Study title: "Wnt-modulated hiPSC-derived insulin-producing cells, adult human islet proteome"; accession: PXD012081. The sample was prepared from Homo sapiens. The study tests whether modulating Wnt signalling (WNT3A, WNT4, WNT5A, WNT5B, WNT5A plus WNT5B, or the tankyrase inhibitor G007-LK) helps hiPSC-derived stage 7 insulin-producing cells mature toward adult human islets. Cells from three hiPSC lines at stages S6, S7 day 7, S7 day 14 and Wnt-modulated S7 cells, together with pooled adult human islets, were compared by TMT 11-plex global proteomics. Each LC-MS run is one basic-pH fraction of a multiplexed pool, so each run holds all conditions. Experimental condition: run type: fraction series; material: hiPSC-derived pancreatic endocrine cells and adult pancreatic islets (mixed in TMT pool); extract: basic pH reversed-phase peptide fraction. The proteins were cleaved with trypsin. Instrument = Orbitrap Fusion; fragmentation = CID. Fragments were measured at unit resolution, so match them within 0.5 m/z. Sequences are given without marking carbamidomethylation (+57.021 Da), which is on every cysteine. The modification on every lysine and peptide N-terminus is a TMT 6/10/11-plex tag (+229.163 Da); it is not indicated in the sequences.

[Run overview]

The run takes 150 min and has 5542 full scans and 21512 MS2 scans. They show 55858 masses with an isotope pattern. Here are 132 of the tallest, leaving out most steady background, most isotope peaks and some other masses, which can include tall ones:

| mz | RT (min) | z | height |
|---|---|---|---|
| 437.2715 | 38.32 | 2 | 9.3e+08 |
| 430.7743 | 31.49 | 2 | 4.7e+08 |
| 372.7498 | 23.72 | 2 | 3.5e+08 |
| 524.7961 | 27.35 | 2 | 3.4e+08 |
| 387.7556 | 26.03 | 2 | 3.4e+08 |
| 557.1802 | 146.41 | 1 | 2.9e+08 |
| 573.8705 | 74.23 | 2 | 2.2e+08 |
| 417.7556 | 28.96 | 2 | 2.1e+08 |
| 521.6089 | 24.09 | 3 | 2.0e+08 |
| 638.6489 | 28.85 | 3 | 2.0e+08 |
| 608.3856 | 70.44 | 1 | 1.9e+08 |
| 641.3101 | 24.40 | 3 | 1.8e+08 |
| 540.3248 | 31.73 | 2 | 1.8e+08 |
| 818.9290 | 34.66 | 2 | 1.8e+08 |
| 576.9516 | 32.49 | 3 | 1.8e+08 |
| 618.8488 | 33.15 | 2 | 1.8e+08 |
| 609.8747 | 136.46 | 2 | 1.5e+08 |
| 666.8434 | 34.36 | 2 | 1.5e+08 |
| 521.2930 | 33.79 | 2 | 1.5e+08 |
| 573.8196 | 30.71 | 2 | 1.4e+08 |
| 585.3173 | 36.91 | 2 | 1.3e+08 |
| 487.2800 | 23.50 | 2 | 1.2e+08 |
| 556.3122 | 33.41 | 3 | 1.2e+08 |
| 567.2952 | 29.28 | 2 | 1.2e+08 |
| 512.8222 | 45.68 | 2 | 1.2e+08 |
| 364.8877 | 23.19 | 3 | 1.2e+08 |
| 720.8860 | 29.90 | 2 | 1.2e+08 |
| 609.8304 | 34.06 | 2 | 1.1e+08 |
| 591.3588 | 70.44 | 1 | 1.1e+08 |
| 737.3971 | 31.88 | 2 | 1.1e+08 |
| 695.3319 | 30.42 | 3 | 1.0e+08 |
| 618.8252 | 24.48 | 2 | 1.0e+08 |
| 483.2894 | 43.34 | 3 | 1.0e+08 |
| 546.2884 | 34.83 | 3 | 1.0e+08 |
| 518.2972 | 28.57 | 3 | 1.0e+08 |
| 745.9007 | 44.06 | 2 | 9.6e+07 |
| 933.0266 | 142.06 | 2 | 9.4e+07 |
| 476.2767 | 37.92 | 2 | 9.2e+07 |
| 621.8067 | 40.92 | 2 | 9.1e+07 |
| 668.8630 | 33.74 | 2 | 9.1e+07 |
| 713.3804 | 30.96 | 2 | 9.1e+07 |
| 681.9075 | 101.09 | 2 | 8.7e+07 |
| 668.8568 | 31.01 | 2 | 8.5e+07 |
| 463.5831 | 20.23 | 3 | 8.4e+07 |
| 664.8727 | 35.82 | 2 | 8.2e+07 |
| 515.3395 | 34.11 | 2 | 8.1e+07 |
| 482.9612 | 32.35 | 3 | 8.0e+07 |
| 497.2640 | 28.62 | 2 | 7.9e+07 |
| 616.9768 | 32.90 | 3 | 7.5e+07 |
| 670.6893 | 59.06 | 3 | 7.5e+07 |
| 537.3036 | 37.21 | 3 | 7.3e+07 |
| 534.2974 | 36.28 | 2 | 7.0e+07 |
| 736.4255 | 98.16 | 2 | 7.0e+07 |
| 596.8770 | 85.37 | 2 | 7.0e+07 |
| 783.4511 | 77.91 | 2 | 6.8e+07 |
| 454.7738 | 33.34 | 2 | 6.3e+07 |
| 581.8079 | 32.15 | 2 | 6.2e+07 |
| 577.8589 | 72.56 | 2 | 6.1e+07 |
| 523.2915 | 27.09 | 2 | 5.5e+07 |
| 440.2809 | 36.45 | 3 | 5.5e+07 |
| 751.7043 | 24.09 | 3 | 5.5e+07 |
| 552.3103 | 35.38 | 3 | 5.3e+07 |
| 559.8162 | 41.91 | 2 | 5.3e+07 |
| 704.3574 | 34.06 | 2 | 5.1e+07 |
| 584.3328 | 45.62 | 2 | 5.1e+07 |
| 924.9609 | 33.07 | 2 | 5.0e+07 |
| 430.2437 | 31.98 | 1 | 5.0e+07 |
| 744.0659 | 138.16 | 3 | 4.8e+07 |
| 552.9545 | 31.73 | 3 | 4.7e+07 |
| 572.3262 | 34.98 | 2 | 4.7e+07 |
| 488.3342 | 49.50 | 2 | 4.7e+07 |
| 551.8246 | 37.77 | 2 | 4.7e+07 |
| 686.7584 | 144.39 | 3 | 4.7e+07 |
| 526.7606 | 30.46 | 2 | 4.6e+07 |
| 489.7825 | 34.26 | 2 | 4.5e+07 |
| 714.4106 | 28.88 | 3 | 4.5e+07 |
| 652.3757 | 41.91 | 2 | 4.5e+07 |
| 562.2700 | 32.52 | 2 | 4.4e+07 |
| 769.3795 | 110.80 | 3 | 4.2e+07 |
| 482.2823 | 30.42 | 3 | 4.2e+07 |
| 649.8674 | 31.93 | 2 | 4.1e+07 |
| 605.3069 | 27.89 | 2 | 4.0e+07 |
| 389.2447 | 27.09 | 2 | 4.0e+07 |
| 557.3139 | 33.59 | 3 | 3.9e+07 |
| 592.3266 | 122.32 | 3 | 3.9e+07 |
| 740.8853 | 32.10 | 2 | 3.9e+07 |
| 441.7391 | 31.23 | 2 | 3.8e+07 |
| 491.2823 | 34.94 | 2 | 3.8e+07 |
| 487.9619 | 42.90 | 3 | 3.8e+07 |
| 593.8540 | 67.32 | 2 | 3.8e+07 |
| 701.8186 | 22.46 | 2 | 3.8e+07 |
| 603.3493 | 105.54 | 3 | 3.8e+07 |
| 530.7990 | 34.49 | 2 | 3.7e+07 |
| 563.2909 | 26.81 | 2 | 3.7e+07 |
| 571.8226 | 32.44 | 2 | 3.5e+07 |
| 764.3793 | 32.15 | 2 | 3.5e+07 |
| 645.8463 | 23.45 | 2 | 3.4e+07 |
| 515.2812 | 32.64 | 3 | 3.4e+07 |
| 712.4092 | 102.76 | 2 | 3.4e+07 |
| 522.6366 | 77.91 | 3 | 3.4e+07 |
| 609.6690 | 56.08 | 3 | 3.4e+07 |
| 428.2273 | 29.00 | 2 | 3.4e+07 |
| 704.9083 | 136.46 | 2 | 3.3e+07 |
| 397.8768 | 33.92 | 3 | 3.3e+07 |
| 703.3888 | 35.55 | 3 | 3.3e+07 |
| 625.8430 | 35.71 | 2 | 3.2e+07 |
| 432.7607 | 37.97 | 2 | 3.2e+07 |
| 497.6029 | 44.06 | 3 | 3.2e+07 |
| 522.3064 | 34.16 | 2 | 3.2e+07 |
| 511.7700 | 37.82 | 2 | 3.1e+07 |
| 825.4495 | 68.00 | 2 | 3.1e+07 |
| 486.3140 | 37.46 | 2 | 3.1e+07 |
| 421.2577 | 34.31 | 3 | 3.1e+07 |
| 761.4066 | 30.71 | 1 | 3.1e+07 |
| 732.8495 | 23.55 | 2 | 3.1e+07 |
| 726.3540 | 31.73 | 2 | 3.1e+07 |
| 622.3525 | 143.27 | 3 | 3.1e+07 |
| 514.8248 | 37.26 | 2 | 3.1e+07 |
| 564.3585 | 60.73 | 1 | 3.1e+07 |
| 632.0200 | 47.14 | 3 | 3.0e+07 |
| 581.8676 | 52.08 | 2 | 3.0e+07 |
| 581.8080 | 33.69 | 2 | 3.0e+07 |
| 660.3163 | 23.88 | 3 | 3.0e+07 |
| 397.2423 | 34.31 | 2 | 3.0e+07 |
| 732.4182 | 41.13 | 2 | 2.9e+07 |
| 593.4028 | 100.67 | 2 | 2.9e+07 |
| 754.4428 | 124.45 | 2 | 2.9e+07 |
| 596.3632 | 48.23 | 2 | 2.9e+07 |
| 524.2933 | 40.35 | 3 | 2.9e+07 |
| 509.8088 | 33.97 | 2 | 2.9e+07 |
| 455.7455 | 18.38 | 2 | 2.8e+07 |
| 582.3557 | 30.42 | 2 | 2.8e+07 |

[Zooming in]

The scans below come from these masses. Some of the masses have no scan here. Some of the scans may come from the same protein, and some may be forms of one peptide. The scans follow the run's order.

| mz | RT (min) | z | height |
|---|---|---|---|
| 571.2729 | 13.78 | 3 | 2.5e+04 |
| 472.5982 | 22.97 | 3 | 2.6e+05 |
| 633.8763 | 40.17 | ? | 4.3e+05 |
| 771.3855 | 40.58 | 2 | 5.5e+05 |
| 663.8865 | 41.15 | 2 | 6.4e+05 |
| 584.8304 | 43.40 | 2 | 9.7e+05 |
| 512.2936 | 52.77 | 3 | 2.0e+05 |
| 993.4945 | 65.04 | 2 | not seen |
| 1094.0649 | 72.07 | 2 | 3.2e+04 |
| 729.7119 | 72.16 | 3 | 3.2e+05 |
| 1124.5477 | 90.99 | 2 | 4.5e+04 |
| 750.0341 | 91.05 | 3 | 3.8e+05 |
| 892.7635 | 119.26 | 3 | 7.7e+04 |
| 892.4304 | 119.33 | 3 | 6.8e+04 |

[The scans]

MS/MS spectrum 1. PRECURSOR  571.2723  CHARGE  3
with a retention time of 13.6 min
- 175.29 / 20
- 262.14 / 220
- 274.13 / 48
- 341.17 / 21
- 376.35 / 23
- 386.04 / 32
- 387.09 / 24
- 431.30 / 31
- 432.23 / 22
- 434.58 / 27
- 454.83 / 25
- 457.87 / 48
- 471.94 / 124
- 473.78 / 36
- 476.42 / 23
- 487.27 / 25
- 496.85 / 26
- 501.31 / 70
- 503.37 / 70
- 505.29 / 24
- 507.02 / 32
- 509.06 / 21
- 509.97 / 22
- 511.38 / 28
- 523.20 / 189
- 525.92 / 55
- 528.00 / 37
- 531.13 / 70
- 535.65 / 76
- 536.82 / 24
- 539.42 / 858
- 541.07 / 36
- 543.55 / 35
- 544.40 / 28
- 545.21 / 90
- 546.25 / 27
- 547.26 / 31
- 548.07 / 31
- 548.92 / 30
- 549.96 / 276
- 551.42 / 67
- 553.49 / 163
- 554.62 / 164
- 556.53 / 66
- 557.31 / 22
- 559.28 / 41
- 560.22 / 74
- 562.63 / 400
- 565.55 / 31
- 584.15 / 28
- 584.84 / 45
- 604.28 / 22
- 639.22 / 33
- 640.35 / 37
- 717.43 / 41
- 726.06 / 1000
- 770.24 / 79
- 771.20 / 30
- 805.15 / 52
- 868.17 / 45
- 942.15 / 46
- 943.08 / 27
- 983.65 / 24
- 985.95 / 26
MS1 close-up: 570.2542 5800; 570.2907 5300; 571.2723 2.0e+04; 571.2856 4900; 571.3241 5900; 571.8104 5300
Suggested sequence: MDNSQHPQPADSR (98%)
Protein: DNA topoisomerase 3-alpha (TOP3A, Q13472)
Explained peaks: y2 262.14 | b6++ 471.94 | y5 545.21 | y5 M+1 546.25 | y10-NH3++ 553.49 | b11++ 726.06 | y7 770.24 | y7 M+1 771.20 | b5 805.15

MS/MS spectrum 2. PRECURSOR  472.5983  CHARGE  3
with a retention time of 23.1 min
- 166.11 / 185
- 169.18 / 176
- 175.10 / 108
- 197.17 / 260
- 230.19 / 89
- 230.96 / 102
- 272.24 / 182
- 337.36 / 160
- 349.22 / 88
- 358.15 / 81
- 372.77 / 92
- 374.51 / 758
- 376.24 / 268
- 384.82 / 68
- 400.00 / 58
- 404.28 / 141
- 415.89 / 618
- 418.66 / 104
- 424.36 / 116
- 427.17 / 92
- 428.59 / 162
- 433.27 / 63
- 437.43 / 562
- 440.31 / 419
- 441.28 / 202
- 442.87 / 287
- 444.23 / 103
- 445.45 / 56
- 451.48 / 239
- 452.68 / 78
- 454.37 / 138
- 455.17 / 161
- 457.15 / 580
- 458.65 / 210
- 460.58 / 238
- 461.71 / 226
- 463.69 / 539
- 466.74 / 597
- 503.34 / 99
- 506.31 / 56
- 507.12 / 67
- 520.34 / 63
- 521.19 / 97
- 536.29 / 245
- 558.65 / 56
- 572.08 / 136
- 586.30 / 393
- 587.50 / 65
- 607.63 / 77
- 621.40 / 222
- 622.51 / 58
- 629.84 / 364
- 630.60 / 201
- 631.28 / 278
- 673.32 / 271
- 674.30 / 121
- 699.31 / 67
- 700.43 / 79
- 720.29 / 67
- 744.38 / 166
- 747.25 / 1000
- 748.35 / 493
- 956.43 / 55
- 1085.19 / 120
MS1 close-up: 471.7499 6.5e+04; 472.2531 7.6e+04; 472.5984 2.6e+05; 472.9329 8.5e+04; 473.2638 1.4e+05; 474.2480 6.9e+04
Suggested sequence: QVELQEERR (98%)
Protein: Kinesin-like protein KIFC1 (KIFC1, Q9BW19)
Explained peaks: y2++ 166.11 | y1 175.10 | b1 358.15 | y6++ 415.89 | b2-NH3 440.31 | b2 457.15 | parent-H2O+++ 466.74 | b3 586.30 | b8++ 621.40 | y5-NH3 700.43 | b6 956.43

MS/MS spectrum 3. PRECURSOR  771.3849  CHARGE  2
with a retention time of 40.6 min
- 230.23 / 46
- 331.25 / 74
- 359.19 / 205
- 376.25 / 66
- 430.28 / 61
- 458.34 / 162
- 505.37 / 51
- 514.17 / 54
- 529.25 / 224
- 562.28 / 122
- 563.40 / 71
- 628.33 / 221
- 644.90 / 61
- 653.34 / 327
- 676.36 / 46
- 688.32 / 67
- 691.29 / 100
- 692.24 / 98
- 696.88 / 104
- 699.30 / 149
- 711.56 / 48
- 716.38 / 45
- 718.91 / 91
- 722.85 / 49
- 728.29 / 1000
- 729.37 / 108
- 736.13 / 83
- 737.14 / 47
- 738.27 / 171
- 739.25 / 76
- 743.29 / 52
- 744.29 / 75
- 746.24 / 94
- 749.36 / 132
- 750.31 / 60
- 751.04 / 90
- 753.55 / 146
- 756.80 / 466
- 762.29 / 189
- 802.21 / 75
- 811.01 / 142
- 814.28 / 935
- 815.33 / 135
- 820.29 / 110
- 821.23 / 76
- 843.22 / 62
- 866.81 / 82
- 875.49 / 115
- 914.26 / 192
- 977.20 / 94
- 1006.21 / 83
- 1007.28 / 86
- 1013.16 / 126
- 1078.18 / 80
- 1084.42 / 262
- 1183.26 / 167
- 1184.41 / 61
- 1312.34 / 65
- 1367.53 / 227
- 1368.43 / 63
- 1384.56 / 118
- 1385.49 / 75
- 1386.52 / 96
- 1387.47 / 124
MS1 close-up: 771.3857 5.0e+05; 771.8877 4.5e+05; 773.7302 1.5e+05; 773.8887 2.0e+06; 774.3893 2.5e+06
Suggested sequence: EVAVADYTSSDR (99%)
Protein: 85/88 kDa calcium-independent phospholipase A2 (PLA2G6, O60733)
Explained peaks: a1 331.25 | b1 359.19 | a2 430.28 | b3 529.25 | b4 628.33 | b5 699.30 | y6 728.29 | y6 M+1 729.37 | parent-H2O++ 762.29 | b6 814.28 | b6 M+1 815.33 | y7 843.22 | y8 914.26 | y10 1084.42 | b11 1367.53 | b11 M+1 1368.43

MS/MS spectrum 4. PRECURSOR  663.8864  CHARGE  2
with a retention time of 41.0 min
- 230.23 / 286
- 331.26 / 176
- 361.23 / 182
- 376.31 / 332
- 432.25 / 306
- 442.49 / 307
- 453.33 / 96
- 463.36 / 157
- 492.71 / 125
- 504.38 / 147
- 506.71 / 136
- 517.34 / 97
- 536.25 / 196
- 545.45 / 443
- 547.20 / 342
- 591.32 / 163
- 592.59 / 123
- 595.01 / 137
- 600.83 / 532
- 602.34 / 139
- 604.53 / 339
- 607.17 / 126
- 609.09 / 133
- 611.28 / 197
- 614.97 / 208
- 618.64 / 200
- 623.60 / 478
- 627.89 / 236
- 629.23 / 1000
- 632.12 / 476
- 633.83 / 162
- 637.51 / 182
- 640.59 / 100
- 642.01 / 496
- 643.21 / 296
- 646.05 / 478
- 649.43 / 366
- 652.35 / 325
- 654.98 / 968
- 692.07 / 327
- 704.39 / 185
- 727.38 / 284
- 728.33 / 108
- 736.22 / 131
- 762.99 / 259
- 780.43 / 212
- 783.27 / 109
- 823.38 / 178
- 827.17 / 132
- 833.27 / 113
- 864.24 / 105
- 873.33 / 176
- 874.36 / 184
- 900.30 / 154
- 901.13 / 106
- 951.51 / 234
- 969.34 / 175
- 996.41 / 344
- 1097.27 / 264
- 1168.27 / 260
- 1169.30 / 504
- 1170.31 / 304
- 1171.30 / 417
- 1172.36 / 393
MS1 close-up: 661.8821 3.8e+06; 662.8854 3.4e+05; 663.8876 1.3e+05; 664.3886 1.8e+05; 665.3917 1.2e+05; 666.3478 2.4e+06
Suggested sequence: TYELQSK (99%)
Protein: Trimethylguanosine synthase (TGS1, Q96RS0)
Explained peaks: b1 331.26 | y1 376.31 | y2 463.36 | y3 591.32 | b3 623.60 | parent-H2O++ 654.98 | y4 704.39 | y5 833.27 | b6 951.51 | y6 996.41

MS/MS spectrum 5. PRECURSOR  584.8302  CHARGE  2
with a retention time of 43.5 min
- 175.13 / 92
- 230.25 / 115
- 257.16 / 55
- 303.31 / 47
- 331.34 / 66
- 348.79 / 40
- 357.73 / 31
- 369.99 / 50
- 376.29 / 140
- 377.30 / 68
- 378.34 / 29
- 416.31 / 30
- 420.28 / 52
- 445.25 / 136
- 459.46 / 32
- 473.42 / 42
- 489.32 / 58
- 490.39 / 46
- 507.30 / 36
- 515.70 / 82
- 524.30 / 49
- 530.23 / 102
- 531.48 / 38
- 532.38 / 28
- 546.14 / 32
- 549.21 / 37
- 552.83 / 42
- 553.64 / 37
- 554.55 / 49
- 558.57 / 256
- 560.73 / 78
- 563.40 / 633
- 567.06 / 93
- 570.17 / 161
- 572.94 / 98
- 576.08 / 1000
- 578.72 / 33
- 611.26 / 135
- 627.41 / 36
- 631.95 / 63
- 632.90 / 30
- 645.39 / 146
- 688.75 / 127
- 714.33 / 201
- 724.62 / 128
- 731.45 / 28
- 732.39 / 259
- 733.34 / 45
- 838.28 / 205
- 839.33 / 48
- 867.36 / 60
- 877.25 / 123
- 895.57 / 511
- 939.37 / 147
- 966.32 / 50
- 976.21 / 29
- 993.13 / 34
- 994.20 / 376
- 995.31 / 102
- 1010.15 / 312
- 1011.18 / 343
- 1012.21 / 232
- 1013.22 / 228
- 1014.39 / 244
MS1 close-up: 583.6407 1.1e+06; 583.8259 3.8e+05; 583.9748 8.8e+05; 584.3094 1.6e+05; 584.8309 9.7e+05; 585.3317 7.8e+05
Suggested sequence: TNISSYVR (99%)
Protein: Phosphatidate phosphatase LPIN1 (LPIN1, Q14693)
Explained peaks: y1 175.13 | y2-NH3 257.16 | a1 303.31 | b1 331.34 | b2 445.25 | y4-NH3 507.30 | y4 524.30 | a3 530.23 | b3 558.57 | parent-H2O++ 576.08 | y5 611.26 | b4-H2O 627.41 | b4 645.39 | b5-H2O 714.33 | y6 724.62 | b5 732.39 | b5 M+1 733.34 | y7 838.28 | y7 M+1 839.33 | b6 895.57

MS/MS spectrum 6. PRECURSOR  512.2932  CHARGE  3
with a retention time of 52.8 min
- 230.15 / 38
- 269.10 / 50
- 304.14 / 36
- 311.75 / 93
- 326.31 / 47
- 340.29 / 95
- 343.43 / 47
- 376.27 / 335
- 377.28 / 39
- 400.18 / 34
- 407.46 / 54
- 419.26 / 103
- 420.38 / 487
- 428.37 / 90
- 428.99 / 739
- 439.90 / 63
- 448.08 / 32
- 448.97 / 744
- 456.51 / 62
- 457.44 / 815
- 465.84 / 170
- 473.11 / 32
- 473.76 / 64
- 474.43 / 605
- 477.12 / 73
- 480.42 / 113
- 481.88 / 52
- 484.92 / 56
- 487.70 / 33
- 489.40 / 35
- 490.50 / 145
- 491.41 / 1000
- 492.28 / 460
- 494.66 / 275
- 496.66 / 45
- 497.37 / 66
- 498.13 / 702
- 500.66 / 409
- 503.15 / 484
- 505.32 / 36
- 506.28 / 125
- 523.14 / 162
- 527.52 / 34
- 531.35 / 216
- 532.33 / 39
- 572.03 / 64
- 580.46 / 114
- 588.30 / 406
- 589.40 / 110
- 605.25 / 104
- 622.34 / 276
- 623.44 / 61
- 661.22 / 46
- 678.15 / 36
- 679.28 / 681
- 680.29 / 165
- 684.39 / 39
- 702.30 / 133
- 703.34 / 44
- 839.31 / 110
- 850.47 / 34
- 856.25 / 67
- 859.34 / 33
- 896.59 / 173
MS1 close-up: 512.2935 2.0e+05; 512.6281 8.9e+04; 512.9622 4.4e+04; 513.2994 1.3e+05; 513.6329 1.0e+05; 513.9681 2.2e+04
Suggested sequence: none found

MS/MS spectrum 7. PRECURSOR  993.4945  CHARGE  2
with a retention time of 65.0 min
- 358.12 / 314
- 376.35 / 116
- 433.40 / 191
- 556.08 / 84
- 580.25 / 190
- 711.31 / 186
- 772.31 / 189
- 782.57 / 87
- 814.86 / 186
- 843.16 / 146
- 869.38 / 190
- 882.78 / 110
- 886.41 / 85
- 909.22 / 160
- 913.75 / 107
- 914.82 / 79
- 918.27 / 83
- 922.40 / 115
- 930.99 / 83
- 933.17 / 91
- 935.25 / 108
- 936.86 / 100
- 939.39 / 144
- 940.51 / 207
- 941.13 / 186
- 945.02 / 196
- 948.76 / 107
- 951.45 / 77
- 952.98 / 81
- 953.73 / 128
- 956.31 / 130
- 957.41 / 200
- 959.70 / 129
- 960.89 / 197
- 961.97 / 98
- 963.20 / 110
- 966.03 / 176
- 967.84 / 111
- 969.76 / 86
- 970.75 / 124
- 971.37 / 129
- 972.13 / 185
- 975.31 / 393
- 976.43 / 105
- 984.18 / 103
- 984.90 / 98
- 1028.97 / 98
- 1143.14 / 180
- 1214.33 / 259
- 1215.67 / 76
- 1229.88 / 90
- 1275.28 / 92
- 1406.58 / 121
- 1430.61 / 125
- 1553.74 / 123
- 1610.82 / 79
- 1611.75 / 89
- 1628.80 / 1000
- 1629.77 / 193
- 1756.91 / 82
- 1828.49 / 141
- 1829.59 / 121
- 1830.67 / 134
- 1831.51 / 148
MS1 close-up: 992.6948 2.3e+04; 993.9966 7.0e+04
Suggested sequence: QPTSEANCSAMFGK (99%)
Protein: Sister chromatid cohesion protein PDS5 homolog A (PDS5A, Q29RF7)
Explained peaks: b1 358.12 | y3 580.25 | y4 711.31 | b5 772.31 | y13++ 814.86 | y6 869.38 | b7-H2O 939.39 | b7 957.41 | b11 1406.58 | y11 1430.61 | b12 1553.74 | y13 1628.80 | y13 M+1 1629.77

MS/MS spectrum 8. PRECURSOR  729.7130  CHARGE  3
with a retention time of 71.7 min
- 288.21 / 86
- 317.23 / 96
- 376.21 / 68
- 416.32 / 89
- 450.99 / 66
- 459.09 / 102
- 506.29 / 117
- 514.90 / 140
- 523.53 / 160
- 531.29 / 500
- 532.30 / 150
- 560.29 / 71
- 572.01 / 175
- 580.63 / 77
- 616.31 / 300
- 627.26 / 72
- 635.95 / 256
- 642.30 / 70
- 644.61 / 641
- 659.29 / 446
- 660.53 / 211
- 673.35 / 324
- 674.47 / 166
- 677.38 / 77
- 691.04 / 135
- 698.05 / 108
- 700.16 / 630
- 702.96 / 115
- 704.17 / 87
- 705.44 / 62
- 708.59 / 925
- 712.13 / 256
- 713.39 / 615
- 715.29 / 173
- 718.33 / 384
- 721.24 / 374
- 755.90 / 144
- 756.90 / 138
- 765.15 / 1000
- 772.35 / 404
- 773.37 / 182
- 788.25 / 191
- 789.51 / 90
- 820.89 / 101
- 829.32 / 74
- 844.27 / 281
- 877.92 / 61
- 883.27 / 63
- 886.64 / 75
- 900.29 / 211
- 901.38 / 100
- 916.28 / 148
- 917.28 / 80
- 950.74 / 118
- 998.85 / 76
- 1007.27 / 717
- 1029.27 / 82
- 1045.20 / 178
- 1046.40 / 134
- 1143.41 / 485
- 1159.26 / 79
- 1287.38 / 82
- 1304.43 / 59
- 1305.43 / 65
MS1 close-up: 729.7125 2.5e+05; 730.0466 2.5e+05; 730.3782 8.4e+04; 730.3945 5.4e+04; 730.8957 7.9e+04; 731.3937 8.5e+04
Suggested sequence: TQTLDQENQQLQDQLR (99%)
Protein: Kinesin-like protein KIFC1 (KIFC1, Q9BW19)
Explained peaks: y2 288.21 | y3 416.32 | y7++ 450.99 | b2 459.09 | y8++ 514.90 | y4 531.29 | b3 560.29 | y9++ 572.01 | y10-H2O++ 627.26 | y5-NH3 642.30 | b9++ 644.61 | y5 659.29 | b4 673.35 | b4 M+1 674.47 | y11++ 700.16 | b10++ 708.59 | b11-H2O++ 755.90 | b11++ 765.15 | y6 772.35 | y6 M+1 773.37 | b5 788.25 | b12++ 829.32 | y7-NH3 883.27 | b13++ 886.64 | y7 900.29 | y7 M+1 901.38 | b6 916.28 | b6 M+1 917.28 | b14++ 950.74 | b15++ 1007.27 | b9 1287.38

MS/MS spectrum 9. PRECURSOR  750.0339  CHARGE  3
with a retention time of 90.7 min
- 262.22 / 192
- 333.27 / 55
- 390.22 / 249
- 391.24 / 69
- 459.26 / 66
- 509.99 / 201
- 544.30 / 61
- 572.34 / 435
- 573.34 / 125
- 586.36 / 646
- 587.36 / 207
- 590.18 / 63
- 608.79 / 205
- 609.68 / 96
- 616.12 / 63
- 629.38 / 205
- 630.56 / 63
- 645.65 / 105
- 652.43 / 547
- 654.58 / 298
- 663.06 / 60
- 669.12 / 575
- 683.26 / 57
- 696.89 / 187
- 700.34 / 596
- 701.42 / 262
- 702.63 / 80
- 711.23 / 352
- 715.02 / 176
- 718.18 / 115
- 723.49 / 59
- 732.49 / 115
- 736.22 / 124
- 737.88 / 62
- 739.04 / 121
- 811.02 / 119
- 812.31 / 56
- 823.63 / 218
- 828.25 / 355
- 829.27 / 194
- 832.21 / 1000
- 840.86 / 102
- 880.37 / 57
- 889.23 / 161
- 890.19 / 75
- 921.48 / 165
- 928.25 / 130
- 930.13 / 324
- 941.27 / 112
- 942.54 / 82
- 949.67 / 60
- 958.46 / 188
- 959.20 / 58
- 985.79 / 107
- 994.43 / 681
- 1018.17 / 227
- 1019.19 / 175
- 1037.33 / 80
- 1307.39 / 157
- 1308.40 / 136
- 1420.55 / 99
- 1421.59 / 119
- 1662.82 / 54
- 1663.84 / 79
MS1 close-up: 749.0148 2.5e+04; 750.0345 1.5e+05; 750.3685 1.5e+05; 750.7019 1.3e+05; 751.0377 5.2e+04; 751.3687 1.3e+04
Suggested sequence: NDIGPYECEIQNPVGASR (99%)
Protein: Cell adhesion molecule CEACAM7 (CEACAM7, Q14002)
Explained peaks: y2 262.22 | y3 333.27 | y4 390.22 | y4 M+1 391.24 | b2 459.26 | b7++ 509.99 | a3 544.30 | b3 572.34 | b3 M+1 573.34 | y6 586.36 | y6 M+1 587.36 | y11++ 616.12 | b4 629.38 | b4 M+1 630.56 | b9++ 654.58 | y7 700.34 | y7 M+1 701.42 | b10++ 711.23 | y8 828.25 | y8 M+1 829.27 | b12++ 832.21 | b13++ 880.37 | b14++ 930.13 | b15-H2O++ 949.67 | b15++ 958.46 | b16++ 994.43 | b10 1420.55 | b12 1662.82

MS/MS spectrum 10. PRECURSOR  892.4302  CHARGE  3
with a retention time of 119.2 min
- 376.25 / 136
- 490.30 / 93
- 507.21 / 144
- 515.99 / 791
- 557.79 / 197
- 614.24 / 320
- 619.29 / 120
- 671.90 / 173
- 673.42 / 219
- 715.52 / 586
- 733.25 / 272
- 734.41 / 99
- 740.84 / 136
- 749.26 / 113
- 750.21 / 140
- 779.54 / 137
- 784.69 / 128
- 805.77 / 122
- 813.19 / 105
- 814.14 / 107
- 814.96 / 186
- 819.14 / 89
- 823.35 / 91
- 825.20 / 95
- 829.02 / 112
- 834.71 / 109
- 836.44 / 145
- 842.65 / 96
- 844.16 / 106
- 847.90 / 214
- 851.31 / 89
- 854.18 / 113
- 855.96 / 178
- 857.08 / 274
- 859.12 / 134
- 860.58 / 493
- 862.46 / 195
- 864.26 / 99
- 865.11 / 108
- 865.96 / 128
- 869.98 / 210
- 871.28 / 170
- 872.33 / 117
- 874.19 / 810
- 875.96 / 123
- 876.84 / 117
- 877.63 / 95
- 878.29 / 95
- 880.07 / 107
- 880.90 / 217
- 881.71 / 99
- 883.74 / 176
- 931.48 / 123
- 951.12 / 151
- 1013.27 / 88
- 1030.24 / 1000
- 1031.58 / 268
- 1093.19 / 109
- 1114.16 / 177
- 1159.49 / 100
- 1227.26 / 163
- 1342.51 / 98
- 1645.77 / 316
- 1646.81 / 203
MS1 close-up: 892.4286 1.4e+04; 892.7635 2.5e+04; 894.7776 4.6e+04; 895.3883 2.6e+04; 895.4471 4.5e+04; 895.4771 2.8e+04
Suggested sequence: SENIYDYLDSSEPAENENK (99%)
Protein: Protein prune homolog 2 (PRUNE2, Q8WUY3)
Explained peaks: y1 376.25 | y2 490.30 | y7++ 515.99 | b8++ 614.24 | y3 619.29 | b9++ 671.90 | b10++ 715.52 | y4 733.25 | y4 M+1 734.41 | b12-H2O++ 814.14 | b5-NH3 819.14 | b12++ 823.35 | y5-H2O 844.16 | b6 951.12 | y7-NH3 1013.27 | y7 1030.24 | b17++ 1093.19 | b7 1114.16 | y8 1159.49 | b8 1227.26 | b9 1342.51 | b12 1645.77 | b12 M+1 1646.81

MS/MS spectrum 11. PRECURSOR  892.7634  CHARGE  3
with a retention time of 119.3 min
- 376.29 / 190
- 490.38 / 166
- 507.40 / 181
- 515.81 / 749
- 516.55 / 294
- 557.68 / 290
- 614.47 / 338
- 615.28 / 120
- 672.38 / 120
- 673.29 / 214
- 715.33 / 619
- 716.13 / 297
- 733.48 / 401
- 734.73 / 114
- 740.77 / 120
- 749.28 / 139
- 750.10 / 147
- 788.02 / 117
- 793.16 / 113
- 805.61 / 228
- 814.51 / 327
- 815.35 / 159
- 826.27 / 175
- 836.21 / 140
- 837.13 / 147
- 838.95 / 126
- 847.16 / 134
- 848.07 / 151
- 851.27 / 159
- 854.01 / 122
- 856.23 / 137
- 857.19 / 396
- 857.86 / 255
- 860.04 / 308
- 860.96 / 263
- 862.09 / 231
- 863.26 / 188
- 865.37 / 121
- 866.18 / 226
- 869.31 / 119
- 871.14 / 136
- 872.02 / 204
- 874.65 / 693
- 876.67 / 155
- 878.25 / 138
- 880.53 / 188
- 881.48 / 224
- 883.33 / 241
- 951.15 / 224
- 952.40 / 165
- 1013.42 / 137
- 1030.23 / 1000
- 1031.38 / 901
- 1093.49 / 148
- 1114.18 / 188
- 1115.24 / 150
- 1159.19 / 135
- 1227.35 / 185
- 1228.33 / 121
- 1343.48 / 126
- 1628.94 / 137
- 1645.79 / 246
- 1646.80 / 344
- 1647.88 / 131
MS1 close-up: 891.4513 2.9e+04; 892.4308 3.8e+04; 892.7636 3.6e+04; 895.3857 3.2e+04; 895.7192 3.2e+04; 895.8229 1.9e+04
Suggested sequence: SENIYDYLDSSEPAENENK selected as M+1 (99%)
Protein: Protein prune homolog 2 (PRUNE2, Q8WUY3)
Explained peaks: y1 376.29 | y2 490.38 | y7++ 515.81 | b4 673.29 | b10++ 715.33 | y4 733.48 | b12-H2O++ 814.51 | b5 836.21 | b13++ 872.02 | b6 951.15 | y7-NH3 1013.42 | y7 1030.23 | b17++ 1093.49 | b7 1114.18 | b7 M+1 1115.24 | y8 1159.19 | b8 1227.35 | b8 M+1 1228.33

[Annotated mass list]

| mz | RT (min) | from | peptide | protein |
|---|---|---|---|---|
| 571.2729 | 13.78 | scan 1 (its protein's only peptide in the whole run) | MDNSQHPQPADSR | TOP3A (rests on one peptide) |
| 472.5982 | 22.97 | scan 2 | QVELQEERR | KIFC1 |
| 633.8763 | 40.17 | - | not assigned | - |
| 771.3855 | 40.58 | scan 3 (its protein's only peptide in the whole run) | EVAVADYTSSDR | PLA2G6 (rests on one peptide) |
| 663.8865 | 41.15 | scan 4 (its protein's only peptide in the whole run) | TYELQSK | TGS1 (rests on one peptide) |
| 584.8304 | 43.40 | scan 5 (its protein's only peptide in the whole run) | TNISSYVR | LPIN1 (rests on one peptide) |
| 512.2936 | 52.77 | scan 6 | not assigned | - |
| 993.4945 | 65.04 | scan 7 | QPTSEANCSAMFGK | PDS5A |
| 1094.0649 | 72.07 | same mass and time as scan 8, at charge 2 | TQTLDQENQQLQDQLR | KIFC1 |
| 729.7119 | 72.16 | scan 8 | TQTLDQENQQLQDQLR | KIFC1 |
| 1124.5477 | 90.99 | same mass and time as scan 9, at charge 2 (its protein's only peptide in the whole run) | NDIGPYECEIQNPVGASR | CEACAM7 (rests on one peptide) |
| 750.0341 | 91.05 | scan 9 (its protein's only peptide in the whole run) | NDIGPYECEIQNPVGASR | CEACAM7 (rests on one peptide) |
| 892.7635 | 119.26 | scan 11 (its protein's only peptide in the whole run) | SENIYDYLDSSEPAENENK selected as M+1 | PRUNE2 (rests on one peptide) |
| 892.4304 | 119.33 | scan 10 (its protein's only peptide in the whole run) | SENIYDYLDSSEPAENENK | PRUNE2 (rests on one peptide) |

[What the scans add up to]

- Scans 2 and 8: 2 peptides of Kinesin-like protein KIFC1 (KIFC1, Q9BW19). These scans cover residues 157-172 and 234-242 of its 673 residues.